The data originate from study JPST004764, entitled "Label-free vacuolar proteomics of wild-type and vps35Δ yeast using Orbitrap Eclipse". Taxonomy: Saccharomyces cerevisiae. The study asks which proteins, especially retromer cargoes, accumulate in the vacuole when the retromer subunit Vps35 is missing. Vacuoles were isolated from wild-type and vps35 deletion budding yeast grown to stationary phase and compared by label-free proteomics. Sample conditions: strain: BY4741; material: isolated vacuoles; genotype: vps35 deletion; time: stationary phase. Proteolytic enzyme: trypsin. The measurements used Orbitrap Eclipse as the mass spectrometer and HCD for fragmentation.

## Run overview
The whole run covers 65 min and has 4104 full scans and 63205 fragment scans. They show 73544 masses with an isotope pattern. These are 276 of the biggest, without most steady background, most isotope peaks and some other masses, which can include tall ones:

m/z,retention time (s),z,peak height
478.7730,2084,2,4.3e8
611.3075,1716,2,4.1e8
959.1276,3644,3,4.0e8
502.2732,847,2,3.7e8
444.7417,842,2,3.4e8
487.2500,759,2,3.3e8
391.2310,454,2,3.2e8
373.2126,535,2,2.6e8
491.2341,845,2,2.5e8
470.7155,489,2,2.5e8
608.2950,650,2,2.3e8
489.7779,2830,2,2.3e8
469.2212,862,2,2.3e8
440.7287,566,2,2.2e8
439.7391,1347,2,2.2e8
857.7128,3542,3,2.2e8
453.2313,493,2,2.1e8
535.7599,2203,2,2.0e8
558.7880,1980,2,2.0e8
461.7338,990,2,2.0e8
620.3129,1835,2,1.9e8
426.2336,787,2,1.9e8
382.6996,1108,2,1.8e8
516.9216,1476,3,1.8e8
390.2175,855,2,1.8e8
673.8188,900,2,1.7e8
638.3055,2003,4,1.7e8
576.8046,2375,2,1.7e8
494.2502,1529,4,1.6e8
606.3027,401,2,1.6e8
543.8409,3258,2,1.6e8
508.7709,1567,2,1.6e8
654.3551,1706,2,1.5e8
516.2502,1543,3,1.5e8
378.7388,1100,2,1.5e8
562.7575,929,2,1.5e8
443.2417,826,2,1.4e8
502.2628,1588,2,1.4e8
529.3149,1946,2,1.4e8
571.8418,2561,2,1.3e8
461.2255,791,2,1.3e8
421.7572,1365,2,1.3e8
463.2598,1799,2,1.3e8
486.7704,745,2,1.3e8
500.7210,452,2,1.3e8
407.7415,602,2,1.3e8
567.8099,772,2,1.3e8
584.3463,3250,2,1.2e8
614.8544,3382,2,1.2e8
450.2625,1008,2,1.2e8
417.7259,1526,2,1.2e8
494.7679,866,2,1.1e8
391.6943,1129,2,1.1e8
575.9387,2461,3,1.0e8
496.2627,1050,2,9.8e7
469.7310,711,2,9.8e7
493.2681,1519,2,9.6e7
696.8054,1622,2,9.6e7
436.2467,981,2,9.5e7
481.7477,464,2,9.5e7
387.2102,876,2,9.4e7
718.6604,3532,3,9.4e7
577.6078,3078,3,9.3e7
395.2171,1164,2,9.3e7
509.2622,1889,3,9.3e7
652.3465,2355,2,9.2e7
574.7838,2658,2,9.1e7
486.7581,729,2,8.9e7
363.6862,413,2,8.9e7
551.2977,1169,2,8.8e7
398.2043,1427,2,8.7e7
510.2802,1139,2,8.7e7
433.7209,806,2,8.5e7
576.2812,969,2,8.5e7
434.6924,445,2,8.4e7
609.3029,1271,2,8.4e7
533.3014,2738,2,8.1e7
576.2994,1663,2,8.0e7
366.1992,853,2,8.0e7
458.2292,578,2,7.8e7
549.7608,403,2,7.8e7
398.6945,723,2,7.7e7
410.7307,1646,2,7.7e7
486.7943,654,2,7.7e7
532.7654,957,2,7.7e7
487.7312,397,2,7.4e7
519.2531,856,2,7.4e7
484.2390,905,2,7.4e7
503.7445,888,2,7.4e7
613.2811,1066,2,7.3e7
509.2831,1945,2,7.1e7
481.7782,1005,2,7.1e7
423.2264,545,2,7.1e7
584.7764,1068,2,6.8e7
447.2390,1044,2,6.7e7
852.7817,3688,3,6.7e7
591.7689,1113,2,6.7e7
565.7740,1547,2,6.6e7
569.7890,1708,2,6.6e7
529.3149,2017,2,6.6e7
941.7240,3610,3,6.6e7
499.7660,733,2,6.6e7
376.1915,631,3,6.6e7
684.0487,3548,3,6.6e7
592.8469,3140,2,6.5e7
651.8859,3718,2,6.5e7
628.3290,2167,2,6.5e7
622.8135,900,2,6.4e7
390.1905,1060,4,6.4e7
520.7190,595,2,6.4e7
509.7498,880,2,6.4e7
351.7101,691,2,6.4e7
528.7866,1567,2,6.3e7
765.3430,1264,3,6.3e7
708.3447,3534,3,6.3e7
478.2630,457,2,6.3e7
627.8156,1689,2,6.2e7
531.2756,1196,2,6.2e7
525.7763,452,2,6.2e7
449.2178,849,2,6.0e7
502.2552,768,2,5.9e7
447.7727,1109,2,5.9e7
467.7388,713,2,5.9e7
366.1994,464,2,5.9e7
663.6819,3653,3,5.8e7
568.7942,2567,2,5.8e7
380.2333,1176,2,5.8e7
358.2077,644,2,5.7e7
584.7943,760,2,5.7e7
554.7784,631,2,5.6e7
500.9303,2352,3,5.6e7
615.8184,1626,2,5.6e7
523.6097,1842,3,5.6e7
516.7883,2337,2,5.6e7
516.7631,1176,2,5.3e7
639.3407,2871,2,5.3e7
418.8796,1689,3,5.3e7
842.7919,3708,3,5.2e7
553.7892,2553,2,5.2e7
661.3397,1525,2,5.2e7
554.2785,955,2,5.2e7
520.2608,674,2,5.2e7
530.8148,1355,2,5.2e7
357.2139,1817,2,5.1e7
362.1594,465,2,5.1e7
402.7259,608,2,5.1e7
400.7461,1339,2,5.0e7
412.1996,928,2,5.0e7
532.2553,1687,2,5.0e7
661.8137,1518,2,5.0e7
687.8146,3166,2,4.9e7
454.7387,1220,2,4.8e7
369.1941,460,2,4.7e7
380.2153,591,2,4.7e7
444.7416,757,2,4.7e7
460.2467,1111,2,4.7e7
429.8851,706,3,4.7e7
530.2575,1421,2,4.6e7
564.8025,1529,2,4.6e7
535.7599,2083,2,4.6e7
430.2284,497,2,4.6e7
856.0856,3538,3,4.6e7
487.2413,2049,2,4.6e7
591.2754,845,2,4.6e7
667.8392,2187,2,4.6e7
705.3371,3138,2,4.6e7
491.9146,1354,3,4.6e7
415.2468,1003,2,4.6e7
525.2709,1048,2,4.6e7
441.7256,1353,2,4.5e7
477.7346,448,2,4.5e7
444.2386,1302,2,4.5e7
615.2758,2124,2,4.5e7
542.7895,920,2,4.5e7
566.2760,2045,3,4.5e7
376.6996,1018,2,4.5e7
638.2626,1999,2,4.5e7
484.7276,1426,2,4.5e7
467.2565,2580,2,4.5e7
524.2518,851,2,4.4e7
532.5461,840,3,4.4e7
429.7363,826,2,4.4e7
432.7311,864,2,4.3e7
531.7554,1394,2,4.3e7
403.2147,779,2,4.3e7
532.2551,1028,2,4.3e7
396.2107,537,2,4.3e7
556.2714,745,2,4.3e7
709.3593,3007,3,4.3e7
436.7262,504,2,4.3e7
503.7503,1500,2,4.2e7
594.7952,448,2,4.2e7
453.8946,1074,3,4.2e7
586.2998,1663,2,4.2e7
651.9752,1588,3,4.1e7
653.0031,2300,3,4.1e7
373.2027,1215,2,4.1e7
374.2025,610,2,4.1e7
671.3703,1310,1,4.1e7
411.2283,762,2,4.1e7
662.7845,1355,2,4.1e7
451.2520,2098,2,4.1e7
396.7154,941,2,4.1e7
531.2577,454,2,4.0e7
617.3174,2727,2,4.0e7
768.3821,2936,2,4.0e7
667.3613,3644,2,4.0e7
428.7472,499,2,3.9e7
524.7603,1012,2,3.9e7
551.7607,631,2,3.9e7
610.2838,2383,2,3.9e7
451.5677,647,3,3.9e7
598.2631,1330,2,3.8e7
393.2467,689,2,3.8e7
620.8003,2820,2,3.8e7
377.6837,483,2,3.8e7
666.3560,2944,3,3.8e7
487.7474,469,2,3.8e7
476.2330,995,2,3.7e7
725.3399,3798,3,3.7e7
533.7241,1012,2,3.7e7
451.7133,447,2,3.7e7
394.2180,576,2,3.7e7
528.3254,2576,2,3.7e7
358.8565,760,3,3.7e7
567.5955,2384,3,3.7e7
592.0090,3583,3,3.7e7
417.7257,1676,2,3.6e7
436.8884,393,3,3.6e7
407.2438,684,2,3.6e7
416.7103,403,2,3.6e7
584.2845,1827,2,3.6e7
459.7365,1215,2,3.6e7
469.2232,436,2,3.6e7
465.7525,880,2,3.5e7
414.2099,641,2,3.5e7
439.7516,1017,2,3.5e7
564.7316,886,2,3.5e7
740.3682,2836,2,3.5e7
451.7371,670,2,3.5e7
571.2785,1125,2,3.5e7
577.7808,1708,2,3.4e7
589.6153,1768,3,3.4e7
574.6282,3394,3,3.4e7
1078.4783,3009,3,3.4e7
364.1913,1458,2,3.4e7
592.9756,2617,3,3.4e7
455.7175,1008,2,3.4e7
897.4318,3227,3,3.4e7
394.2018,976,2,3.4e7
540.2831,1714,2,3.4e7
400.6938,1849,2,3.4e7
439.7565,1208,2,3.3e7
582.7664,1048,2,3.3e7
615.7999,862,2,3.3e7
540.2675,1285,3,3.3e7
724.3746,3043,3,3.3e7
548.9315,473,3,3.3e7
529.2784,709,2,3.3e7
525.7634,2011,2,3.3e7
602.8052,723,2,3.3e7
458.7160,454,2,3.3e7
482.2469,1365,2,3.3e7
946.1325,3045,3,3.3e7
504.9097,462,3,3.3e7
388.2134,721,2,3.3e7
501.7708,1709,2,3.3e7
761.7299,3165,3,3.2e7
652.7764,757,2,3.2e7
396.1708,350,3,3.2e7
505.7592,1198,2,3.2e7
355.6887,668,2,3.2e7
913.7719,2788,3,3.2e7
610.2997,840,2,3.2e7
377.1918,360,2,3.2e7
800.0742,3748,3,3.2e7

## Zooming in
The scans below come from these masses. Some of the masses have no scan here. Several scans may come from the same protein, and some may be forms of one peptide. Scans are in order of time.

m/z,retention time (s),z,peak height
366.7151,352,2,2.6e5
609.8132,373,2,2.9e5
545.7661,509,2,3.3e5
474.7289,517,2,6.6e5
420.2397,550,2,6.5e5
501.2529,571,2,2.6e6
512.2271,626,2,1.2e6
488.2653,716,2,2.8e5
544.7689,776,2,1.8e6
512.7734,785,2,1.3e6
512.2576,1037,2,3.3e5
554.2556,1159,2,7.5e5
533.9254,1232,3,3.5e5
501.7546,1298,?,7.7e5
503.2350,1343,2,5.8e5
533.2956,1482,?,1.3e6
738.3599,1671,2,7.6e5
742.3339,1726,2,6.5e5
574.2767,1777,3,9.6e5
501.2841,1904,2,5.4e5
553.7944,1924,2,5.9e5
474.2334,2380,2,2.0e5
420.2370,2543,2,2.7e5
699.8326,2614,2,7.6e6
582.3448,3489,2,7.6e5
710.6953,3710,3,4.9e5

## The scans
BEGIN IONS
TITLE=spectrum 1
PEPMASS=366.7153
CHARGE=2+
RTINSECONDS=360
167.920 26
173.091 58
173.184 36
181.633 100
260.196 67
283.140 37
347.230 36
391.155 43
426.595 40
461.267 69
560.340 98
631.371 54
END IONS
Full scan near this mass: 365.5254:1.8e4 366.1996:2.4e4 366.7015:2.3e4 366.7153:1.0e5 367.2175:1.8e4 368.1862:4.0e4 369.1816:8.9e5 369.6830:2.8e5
Annotated peaks:
260.196 y2
347.230 y3
461.267 y4
560.340 y5
631.371 y6
173.091 b2
Peptide: TAVNSIK, 99%
Source protein: SAGA complex/NuA4 acetyltransferase complex subunit TRA1 (TRA1, P38811)

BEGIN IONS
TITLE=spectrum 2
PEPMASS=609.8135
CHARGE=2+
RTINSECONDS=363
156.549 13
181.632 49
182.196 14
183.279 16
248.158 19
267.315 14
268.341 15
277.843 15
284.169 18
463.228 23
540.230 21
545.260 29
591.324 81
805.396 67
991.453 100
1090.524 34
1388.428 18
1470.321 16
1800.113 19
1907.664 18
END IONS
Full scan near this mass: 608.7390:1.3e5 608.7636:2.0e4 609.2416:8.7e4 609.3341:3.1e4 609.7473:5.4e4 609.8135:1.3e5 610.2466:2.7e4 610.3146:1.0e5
Annotated peaks:
248.158 y2
805.396 y7
991.453 y9
1090.524 y10
Peptide: KVGEPTTEETK, 90%
Source protein: Peroxisomal membrane protein PEX30 (PEX30, Q06169)

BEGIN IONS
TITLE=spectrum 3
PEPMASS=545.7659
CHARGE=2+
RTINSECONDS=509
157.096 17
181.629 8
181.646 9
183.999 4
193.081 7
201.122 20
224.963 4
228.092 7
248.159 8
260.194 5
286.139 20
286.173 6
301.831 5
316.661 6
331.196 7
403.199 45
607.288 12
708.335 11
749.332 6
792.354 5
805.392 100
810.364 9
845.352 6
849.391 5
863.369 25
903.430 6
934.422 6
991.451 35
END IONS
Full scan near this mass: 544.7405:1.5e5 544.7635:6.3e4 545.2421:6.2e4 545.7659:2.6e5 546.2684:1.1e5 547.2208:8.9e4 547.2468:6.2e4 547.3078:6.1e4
Compared with scan 2, this peptide measures about 128.10 Da lighter. The peaks in common include that scan's y2, y7 and y9.
Annotated peaks:
248.159 y2
607.288 y5
708.335 y6
805.392 y7
403.199 y7²⁺
934.422 y8
991.451 y9
157.096 b2
286.139 b3
Peptide: VGEPTTEETK, 99%
Source protein: Peroxisomal membrane protein PEX30 (PEX30, Q06169)

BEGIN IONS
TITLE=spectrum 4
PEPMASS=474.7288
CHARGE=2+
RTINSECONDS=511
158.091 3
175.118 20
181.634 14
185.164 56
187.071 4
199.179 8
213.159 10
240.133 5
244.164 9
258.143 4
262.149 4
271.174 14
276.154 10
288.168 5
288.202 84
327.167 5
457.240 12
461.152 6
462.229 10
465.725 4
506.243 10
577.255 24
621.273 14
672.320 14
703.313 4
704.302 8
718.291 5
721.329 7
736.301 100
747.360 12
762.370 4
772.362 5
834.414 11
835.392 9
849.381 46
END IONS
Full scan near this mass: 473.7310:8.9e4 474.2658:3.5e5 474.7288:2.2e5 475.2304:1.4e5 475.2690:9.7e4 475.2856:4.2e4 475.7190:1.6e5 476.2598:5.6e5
Annotated peaks:
276.154 y2
506.243 y4
621.273 y5
736.301 y6
849.381 y7
213.159 b2
258.143 y2-H2O
718.291 y6-H2O
185.164 a2
465.725 precursor-H2O²⁺
461.152 int(DDTE)
Peptide: VLDDTEEK, 99%
Source protein: Peroxisomal membrane protein PEX30 (PEX30, Q06169)

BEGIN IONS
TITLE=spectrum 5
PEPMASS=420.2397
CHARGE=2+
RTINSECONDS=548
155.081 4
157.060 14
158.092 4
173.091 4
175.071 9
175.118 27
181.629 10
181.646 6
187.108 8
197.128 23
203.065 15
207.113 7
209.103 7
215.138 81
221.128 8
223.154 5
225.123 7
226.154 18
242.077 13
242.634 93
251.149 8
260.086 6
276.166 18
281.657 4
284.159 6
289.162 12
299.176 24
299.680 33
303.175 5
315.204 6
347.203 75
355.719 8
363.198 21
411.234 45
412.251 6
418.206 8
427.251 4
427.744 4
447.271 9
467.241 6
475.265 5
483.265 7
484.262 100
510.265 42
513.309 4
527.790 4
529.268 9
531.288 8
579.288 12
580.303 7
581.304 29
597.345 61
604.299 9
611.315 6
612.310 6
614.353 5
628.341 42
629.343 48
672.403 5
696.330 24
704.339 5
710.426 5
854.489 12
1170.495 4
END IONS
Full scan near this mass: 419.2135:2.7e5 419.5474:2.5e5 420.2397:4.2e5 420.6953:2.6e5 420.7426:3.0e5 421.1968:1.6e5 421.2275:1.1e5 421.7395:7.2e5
Annotated peaks:
175.118 y1
276.166 y2
347.203 y3
484.262 y4
242.634 y4²⁺
597.345 y5
299.176 y5²⁺
710.426 y6
355.719 y6²⁺
158.092 y1-NH3
225.123 b2-H2O
475.265 b4-H2O
215.138 a2
411.234 precursor-H2O²⁺
155.081 int(AT-H2O)
173.091 int(AT)
209.103 int(HA)
223.154 int(LH-CO)
251.149 int(LH)
Peptide: ELLHATR, 99%
Source protein: SAGA complex/NuA4 acetyltransferase complex subunit TRA1 (TRA1, P38811)
Likely co-fragmented peptide: GSDAFSTR (2+, m/z 420.69): b3 260.086, y3 363.198, y4 510.265, y5 581.304, y6 696.330

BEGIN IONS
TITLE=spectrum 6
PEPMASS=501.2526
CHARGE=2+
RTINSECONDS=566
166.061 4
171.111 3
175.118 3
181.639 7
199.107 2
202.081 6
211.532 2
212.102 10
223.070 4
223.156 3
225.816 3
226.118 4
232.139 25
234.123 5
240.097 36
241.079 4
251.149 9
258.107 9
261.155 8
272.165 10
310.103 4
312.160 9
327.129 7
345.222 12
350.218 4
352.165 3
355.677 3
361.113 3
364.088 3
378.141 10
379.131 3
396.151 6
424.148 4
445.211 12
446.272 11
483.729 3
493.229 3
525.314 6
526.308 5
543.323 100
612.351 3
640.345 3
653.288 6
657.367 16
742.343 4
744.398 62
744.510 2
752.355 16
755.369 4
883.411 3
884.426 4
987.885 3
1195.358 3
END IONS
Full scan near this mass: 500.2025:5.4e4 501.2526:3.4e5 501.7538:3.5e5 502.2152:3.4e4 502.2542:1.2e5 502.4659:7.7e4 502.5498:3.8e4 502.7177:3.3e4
Annotated peaks:
175.118 y1
232.139 y2
345.222 y3
446.272 y4
543.323 y5
272.165 y5²⁺
657.367 y6
744.398 y7
258.107 b2
525.314 y5-H2O
640.345 y6-NH3
240.097 b2-H2O
241.079 b2-NH3
327.129 b3-H2O
752.355 b7-H2O
171.111 int(IG)
199.107 int(PT)
202.081 int(SN)
212.102 int(NP)
Peptide: EQSNPTIGR, 99%
Source protein: Peroxisomal membrane protein PEX30 (PEX30, Q06169)

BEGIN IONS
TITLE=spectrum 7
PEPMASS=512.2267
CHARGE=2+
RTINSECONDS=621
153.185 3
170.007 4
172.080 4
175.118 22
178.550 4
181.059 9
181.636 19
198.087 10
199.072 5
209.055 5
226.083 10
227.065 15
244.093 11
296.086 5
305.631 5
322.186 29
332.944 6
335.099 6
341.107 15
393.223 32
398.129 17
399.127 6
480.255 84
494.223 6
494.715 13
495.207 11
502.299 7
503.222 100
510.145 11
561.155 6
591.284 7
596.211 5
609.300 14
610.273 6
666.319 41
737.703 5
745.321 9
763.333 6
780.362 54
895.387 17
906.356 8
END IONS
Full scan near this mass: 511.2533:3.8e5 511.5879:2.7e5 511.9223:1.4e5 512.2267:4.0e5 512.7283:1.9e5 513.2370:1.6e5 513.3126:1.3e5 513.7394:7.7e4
Annotated peaks:
175.118 y1
322.186 y2
393.223 y3
480.255 y4
609.300 y5
666.319 y6
780.362 y7
895.387 y8
244.093 b2
591.284 y5-H2O
763.333 y7-NH3
226.083 b2-H2O
227.065 b2-NH3
341.107 b3-NH3
398.129 b4-NH3
503.222 precursor-H2O²⁺
Peptide: QDNGESAFR, 99%
Source protein: Large ribosomal subunit protein eL13A (RPL13A, Q12690) (or a close relative)

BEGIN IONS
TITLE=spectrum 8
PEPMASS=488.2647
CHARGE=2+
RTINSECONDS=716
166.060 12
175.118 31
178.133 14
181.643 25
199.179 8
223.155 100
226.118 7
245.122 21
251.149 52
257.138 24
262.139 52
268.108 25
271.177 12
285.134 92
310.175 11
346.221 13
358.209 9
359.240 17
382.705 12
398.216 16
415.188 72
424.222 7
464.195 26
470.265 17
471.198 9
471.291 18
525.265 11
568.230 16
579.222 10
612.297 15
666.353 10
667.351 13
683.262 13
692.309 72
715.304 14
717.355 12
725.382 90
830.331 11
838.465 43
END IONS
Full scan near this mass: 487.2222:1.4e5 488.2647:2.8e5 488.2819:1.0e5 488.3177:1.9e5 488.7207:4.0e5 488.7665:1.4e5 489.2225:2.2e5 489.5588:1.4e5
Annotated peaks:
310.175 y2
424.222 y3
525.265 y4
612.297 y5
725.382 y6
838.465 y7
251.149 b2
666.353 b6
346.221 b3-H2O
223.155 a2
Peptide: HILSTNYK, 99%
Source protein: SAGA complex/NuA4 acetyltransferase complex subunit TRA1 (TRA1, P38811)
Likely co-fragmented peptide: FHLDSDDK (2+, m/z 488.72): y2 262.139, b2 285.134, b3 398.216, y4 464.195, y5 579.222, y6 692.309, b6 715.304, b7 830.331

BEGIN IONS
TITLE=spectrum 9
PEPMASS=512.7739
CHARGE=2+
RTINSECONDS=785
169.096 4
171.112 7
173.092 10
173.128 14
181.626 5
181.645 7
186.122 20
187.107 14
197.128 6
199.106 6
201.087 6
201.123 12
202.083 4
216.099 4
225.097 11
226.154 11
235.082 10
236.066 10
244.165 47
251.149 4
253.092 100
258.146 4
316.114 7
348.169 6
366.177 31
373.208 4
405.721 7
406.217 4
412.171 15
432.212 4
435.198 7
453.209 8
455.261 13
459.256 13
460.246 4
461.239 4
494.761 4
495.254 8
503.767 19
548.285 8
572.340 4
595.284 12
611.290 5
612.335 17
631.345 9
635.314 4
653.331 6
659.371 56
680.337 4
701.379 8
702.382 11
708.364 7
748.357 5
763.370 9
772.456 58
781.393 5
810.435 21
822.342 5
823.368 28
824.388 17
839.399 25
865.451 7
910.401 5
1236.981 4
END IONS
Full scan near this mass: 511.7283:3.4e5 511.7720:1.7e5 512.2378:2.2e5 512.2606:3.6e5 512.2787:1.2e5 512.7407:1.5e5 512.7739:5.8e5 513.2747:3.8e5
Annotated peaks:
244.165 y2
459.256 y4
572.340 y5
659.371 y6
772.456 y7
455.261 y8²⁺
253.092 b2
366.177 b3
453.209 b4
653.331 b6
226.154 y2-H2O
235.082 b2-H2O
348.169 b3-H2O
435.198 b4-H2O
548.285 b5-H2O
635.314 b6-H2O
763.370 b7-H2O
225.097 a2
503.767 precursor-H2O²⁺
173.128 int(LS-CO)
201.123 int(LS)
216.099 int(SQ)
251.149 int(HL)
Peptide: DHLSISQPK, 99%
Source protein: SAGA complex/NuA4 acetyltransferase complex subunit TRA1 (TRA1, P38811)

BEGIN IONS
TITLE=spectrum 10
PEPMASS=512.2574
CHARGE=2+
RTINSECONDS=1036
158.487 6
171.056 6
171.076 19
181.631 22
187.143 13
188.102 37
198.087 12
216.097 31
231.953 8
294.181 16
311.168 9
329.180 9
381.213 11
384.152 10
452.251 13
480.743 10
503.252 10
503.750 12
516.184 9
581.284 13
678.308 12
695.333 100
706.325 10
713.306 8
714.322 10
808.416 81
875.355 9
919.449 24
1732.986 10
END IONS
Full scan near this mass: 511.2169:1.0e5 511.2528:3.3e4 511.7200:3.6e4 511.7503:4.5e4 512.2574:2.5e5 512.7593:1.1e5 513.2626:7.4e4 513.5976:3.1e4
Annotated peaks:
294.181 y2
381.213 y3
452.251 y4
581.284 y5
695.333 y6
808.416 y7
216.097 b2
329.180 b3
678.308 y6-NH3
198.087 b2-H2O
311.168 b3-H2O
713.306 b7-NH3
188.102 a2
503.252 precursor-H2O²⁺
503.750 precursor-NH3²⁺
Peptide: NTINEASFK, 99%
Source protein: Heat shock protein SSA3 (SSA3, P09435)

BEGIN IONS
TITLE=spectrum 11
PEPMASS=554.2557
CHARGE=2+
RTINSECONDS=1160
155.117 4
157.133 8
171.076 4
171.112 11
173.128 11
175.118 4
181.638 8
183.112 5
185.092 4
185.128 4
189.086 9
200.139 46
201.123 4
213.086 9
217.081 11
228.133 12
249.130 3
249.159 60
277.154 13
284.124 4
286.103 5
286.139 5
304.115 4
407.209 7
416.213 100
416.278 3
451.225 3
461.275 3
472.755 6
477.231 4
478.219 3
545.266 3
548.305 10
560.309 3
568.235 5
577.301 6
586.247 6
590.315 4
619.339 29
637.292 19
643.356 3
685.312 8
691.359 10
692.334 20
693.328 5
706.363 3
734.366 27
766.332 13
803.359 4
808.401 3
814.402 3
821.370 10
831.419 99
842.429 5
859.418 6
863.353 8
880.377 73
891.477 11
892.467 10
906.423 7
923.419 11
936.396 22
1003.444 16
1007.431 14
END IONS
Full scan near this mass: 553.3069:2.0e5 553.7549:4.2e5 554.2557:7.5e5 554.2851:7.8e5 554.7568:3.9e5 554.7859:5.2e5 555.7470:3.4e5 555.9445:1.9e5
Annotated peaks:
175.118 y1
451.225 y3
637.292 y5
766.332 y6
880.377 y7
228.133 b2
863.353 y7-NH3
200.139 a2
Peptide: NINEGEFER, 98%
Source protein: Peroxisomal membrane protein PEX30 (PEX30, Q06169)

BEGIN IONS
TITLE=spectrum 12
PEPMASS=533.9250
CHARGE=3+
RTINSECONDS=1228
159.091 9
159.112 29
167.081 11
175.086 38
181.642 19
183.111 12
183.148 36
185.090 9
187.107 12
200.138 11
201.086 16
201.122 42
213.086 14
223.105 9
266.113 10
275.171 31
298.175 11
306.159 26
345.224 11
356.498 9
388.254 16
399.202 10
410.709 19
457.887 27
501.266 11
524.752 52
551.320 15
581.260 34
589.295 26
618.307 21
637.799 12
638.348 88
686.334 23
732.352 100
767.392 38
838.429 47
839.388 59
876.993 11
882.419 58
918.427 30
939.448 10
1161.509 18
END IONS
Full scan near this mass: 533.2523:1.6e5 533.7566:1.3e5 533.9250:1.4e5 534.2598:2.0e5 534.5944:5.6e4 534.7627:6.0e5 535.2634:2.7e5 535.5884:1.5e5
Annotated peaks:
275.171 y2
501.266 y4
1161.509 y10
581.260 y10²⁺
637.799 y11²⁺
686.334 y12²⁺
457.887 y12³⁺
201.122 a2
298.175 a3
Peptide: EVPISYDAHSPEQK, 90%
Source protein: SAGA complex/NuA4 acetyltransferase complex subunit TRA1 (TRA1, P38811)

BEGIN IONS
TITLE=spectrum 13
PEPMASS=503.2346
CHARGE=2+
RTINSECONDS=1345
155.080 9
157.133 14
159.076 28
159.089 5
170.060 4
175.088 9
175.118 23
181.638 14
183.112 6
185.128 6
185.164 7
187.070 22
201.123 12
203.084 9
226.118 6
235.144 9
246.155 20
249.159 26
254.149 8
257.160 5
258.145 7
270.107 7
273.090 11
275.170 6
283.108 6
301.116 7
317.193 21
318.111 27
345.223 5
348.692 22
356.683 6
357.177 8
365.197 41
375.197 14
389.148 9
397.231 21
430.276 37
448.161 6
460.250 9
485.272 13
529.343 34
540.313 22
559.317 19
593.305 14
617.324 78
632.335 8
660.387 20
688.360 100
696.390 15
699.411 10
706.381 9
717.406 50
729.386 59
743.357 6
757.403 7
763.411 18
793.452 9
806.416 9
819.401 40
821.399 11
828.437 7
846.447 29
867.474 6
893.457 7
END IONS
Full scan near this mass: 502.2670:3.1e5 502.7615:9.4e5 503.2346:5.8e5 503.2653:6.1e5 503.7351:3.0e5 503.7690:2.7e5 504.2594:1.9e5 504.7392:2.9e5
Annotated peaks:
175.118 y1
246.155 y2
375.197 y3
617.324 y5
688.360 y6
819.401 y7
187.070 b2
318.111 b3
389.148 b4
159.076 a2
Peptide: DAMALEEAR, 99%
Source protein: SAGA complex/NuA4 acetyltransferase complex subunit TRA1 (TRA1, P38811)

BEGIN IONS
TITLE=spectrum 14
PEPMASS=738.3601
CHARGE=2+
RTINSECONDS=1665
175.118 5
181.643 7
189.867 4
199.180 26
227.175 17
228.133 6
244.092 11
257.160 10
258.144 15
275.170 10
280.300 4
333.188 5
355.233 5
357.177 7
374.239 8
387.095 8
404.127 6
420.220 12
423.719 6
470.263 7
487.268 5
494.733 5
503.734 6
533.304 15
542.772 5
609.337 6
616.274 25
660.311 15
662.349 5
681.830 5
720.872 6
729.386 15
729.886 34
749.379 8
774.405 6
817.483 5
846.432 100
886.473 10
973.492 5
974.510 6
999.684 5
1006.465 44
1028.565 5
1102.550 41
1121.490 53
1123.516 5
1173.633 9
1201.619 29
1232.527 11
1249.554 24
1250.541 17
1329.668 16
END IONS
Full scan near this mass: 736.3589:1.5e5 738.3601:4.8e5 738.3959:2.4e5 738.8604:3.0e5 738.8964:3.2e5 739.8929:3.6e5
Annotated peaks:
175.118 y1
333.188 y3
420.220 y4
533.304 y5
662.349 y6
749.379 y7
846.432 y8
423.719 y8²⁺
1006.465 y9
503.734 y9²⁺
1121.490 y10
1249.554 y11
227.175 b2
355.233 b3
470.263 b4
494.733 y9-H2O²⁺
1232.527 y11-NH3
616.274 y11-H2O²⁺
199.180 a2
244.092 int(QD)
357.177 int(LQD)
Peptide: LLQDC(cam)PSELSSAR, 99%
Source protein: SAGA complex/NuA4 acetyltransferase complex subunit TRA1 (TRA1, P38811)
Likely co-fragmented peptide: QYRPDIISEVQK (2+, m/z 738.40): y2 275.170, y3 374.239, b5 660.311, b7 886.473, y9 1028.565, b9 1102.550, b10 1201.619

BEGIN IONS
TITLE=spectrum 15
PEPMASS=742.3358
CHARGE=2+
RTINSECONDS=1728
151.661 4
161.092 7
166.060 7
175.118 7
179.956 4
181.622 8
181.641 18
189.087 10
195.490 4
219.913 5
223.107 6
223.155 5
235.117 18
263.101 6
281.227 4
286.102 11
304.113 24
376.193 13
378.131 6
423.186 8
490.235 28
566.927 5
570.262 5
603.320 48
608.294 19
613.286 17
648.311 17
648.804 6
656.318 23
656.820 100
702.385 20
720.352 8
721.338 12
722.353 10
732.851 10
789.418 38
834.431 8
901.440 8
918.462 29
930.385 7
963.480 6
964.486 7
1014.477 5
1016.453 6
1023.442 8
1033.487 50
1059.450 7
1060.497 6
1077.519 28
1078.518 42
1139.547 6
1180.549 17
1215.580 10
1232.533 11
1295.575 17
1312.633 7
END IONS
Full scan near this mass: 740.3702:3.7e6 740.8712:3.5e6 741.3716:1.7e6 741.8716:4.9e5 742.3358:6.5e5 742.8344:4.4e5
Annotated peaks:
175.118 y1
376.193 y3
490.235 y4
603.320 y5
702.385 y6
789.418 y7
918.462 y8
1033.487 y9
1180.549 y10
1295.575 y11
189.087 b2
304.113 b3
901.440 y8-NH3
1016.453 y9-NH3
286.102 b3-H2O
161.092 a2
263.101 int(DF)
378.131 int(DFD)
Peptide: TSDFDESVINSNR, 99%
Source protein: Peroxisomal membrane protein PEX30 (PEX30, Q06169)

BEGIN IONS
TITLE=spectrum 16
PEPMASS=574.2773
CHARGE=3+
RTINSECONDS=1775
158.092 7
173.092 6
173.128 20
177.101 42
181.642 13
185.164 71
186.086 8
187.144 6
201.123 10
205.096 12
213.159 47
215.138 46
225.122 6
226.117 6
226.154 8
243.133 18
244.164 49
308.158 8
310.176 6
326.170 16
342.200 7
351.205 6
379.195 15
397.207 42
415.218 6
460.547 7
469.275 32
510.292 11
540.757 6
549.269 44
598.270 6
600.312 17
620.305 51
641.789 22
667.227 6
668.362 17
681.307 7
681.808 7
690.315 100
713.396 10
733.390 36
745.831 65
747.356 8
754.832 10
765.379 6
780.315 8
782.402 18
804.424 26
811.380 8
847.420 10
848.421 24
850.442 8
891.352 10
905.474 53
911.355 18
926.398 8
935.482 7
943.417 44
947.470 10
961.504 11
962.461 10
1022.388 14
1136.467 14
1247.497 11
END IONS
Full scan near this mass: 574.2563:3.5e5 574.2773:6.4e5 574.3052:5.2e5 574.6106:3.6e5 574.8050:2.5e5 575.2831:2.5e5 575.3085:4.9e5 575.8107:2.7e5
Annotated peaks:
244.164 y2
469.275 y4
600.312 y5
713.396 y6
540.757 y9²⁺
598.270 y10²⁺
641.789 y11²⁺
690.315 y12²⁺
460.547 y12³⁺
754.832 y13²⁺
811.380 y14²⁺
213.159 b2
342.200 b3
226.154 y2-H2O
947.470 y8-H2O
681.307 y12-H2O²⁺
681.808 y12-NH3²⁺
745.831 y13-H2O²⁺
185.164 a2
667.227 int(PSDDDH)
Peptide: VLEPSDDDHLMPQPK, 99%
Source protein: SAGA complex/NuA4 acetyltransferase complex subunit TRA1 (TRA1, P38811)

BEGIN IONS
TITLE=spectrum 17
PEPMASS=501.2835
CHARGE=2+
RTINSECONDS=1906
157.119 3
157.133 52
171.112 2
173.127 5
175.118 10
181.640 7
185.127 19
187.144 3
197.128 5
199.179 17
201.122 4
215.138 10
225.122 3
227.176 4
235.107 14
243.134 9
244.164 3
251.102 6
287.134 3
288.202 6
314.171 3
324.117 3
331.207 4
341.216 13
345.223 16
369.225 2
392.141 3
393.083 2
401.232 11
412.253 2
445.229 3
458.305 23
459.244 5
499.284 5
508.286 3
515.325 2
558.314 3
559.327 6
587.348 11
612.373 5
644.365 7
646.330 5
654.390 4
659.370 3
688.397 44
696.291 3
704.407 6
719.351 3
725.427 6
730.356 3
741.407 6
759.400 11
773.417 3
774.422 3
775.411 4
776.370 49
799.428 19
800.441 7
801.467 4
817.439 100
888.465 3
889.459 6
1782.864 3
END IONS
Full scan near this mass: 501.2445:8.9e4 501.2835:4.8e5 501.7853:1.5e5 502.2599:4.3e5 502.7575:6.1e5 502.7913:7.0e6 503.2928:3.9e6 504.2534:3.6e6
Annotated peaks:
175.118 y1
288.202 y2
345.223 y3
458.305 y4
587.348 y5
688.397 y6
817.439 y7
185.127 b2
314.171 b3
799.428 y7-H2O
157.133 a2
171.112 int(LG)
215.138 int(IE-CO)
225.122 int(IE-H2O)
243.134 int(IE)
Peptide: AIETELGLR, 99%
Source protein: SAGA complex/NuA4 acetyltransferase complex subunit TRA1 (TRA1, P38811)

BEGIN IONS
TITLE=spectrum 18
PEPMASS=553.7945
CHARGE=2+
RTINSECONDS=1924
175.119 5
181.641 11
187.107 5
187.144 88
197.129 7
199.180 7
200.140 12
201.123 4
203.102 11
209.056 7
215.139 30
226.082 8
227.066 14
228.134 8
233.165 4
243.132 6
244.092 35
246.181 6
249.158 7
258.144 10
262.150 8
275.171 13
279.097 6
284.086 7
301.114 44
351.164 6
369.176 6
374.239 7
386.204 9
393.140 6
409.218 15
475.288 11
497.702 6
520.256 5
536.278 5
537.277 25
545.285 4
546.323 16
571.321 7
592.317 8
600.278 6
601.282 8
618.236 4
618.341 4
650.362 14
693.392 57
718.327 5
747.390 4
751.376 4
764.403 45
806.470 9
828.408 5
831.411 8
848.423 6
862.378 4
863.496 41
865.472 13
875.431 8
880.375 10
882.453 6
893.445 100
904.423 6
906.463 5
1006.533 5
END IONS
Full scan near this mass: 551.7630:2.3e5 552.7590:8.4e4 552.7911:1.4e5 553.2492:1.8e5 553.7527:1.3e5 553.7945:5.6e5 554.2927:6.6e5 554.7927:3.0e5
Annotated peaks:
275.171 y2
374.239 y3
475.288 y4
546.323 y5
693.392 y6
806.470 y7
863.496 y8
244.092 b2
301.114 b3
258.144 y2-NH3
226.082 b2-H2O
227.066 b2-NH3
284.086 b3-NH3
545.285 precursor-NH3²⁺
Peptide: DQGIFATVQK, 99%
Source protein: Peroxisomal membrane protein PEX30 (PEX30, Q06169)
Likely co-fragmented peptide: TLENLQFSR (2+, m/z 554.29): y1 175.119, b2 215.139, y2 262.150, y3 409.218, y4 537.277, y5 650.362, y6 764.403, y7 893.445, y8 1006.533

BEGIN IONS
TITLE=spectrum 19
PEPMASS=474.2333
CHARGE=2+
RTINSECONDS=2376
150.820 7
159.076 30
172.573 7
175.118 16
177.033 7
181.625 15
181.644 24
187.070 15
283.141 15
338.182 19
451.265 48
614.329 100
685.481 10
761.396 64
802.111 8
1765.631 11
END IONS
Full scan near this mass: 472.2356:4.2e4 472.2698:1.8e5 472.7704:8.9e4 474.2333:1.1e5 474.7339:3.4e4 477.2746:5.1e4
Annotated peaks:
175.118 y1
338.182 y2
451.265 y3
614.329 y4
761.396 y5
187.070 b2
159.076 a2
Peptide: DAFYLYR, 99%
Source protein: SAGA complex/NuA4 acetyltransferase complex subunit TRA1 (TRA1, P38811)

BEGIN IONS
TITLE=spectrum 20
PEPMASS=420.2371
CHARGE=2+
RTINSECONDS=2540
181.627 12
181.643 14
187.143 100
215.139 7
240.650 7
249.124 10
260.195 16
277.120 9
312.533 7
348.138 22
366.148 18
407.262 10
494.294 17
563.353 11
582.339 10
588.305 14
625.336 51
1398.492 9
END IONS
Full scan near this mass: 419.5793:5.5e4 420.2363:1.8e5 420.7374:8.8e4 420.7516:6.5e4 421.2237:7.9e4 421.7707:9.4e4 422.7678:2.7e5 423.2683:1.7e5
Annotated peaks:
260.195 y2
407.262 y3
494.294 y4
625.336 y5
215.139 b2
187.143 a2
348.138 int(MSF-H2O)
366.148 int(MSF)
Peptide: TLMSFLK, 99%
Source protein: SAGA complex/NuA4 acetyltransferase complex subunit TRA1 (TRA1, P38811)

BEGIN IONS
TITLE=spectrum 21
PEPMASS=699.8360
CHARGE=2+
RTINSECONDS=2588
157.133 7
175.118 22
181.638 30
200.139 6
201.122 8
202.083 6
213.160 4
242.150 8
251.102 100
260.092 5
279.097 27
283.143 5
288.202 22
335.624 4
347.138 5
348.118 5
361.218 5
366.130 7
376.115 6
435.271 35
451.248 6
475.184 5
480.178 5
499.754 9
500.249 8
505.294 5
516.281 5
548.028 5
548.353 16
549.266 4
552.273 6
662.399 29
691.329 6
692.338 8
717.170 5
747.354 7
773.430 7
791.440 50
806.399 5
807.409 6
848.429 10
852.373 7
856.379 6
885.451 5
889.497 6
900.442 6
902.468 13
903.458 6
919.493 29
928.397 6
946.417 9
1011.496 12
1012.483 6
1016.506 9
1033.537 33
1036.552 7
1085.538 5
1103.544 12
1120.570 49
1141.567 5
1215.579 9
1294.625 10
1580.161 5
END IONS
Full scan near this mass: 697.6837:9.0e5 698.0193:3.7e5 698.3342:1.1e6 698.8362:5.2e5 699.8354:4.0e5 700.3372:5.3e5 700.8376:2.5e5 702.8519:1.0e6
Annotated peaks:
175.118 y1
288.202 y2
435.271 y3
548.353 y4
662.399 y5
791.440 y6
919.493 y7
1033.537 y8
1120.570 y9
279.097 b2
366.130 b3
480.178 b4
773.430 y6-H2O
902.468 y7-NH3
451.248 y7-H2O²⁺
1016.506 y8-NH3
1103.544 y9-NH3
552.273 y9-NH3²⁺
348.118 b3-H2O
251.102 a2
691.329 precursor-NH3²⁺
202.083 int(SN)
Peptide: DYSNQENLFLR, 99%
Source protein: SAGA complex/NuA4 acetyltransferase complex subunit TRA1 (TRA1, P38811)

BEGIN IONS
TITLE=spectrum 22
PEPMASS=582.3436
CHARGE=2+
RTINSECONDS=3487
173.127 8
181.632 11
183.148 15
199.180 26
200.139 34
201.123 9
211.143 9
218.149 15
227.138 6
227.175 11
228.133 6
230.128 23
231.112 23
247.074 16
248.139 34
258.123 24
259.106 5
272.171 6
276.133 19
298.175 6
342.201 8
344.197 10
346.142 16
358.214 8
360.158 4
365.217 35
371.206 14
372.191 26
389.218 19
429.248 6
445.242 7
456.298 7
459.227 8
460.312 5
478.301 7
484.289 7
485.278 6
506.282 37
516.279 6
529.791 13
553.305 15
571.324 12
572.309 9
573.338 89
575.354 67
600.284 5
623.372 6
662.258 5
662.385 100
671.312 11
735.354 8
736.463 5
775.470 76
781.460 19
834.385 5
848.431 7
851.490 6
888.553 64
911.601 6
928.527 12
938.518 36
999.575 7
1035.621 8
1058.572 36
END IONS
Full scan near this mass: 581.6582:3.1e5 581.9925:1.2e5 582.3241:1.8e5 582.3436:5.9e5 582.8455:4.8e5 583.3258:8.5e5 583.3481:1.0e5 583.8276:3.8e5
Annotated peaks:
218.149 y2
365.217 y3
478.301 y4
575.354 y5
662.385 y6
775.470 y7
888.553 y8
1035.621 y9
276.133 b2
389.218 b3
200.139 y2-H2O
201.123 y2-NH3
258.123 b2-H2O
259.106 b2-NH3
371.206 b3-H2O
372.191 b3-NH3
484.289 b4-H2O
485.278 b4-NH3
571.324 b5-H2O
572.309 b5-NH3
781.460 b7-H2O
928.527 b8-H2O
248.139 a2
573.338 precursor-H2O²⁺
183.148 int(PI-CO)
199.180 int(LL-CO)
211.143 int(PI)
227.175 int(LL)
298.175 int(LSP)
358.214 int(PIF)
429.248 int(PIFA)
445.242 int(SPIF)
Peptide: QFLLSPIFAK, 99%
Source protein: SAGA complex/NuA4 acetyltransferase complex subunit TRA1 (TRA1, P38811)

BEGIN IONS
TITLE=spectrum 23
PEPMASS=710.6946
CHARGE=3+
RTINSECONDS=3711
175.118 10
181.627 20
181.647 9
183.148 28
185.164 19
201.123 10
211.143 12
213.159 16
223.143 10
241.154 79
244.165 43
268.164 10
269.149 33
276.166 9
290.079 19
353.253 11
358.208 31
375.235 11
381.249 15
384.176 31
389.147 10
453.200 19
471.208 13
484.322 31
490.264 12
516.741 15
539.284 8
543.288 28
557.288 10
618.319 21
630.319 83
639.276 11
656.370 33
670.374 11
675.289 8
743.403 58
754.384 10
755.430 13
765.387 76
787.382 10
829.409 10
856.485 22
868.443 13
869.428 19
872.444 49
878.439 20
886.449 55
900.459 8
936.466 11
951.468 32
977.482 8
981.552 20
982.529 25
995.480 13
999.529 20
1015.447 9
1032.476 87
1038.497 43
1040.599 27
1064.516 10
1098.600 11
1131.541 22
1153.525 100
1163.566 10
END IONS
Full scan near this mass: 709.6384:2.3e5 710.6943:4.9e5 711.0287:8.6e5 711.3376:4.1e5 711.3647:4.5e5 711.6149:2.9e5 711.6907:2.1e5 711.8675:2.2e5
Annotated peaks:
244.165 y2
358.208 y3
543.288 y5
630.319 y6
743.403 y7
872.444 y8
1032.476 y9
516.741 y9²⁺
1131.541 y10
213.159 b2
557.288 b5
670.374 b6
886.449 b8
999.529 b9
1098.600 b10
1015.447 y9-NH3
829.409 y15-NH3²⁺
539.284 b5-H2O
868.443 b8-H2O
869.428 b8-NH3
185.164 a2
201.123 int(LS)
290.079 int(C(cam)E)
389.147 int(VC(cam)E)
Peptide: VLENTLTDIVC(cam)ELSNANPK, 99%
Source protein: SAGA complex/NuA4 acetyltransferase complex subunit TRA1 (TRA1, P38811)

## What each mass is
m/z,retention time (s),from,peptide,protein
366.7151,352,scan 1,TAVNSIK,TRA1
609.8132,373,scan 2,KVGEPTTEETK,PEX30
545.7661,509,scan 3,VGEPTTEETK,PEX30
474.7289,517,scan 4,VLDDTEEK,PEX30
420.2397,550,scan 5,ELLHATR,TRA1
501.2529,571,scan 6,EQSNPTIGR,PEX30
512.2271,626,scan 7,QDNGESAFR,RPL13A (or a close relative)
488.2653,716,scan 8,HILSTNYK,TRA1
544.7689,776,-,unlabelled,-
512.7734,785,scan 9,DHLSISQPK,TRA1
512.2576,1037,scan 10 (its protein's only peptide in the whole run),NTINEASFK,SSA3 (rests on one peptide)
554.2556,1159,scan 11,NINEGEFER,PEX30
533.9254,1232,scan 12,EVPISYDAHSPEQK,TRA1
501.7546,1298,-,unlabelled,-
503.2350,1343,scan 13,DAMALEEAR,TRA1
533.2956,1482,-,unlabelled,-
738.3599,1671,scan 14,LLQDC(cam)PSELSSAR,TRA1
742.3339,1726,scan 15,TSDFDESVINSNR,PEX30
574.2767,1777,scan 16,VLEPSDDDHLMPQPK,TRA1
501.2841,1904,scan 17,AIETELGLR,TRA1
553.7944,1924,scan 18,DQGIFATVQK,PEX30
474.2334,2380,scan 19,DAFYLYR,TRA1
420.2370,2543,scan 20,TLMSFLK,TRA1
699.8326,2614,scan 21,DYSNQENLFLR,TRA1
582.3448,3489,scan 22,QFLLSPIFAK,TRA1
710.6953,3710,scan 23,VLENTLTDIVC(cam)ELSNANPK,TRA1

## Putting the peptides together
- Scans 1, 5, 8, 9, 12, 13, 14, 16, 17, 19, 20, 21, 22 and 23: 14 peptides of SAGA complex/NuA4 acetyltransferase complex subunit TRA1 (TRA1, P38811). These scans cover residues 61-74, 332-344, 346-360, 521-535, 582-595, 1045-1051, 1071-1081, 1284-1302, 1331-1340, 2111-2119 and 2288-2305 of its 3744 residues.
- Scans 2, 3, 4, 6, 11, 15 and 18: 7 peptides of Peroxisomal membrane protein PEX30 (PEX30, Q06169). These scans cover residues 255-264, 410-422, 456-466, 473-481 and 501-517 of its 523 residues.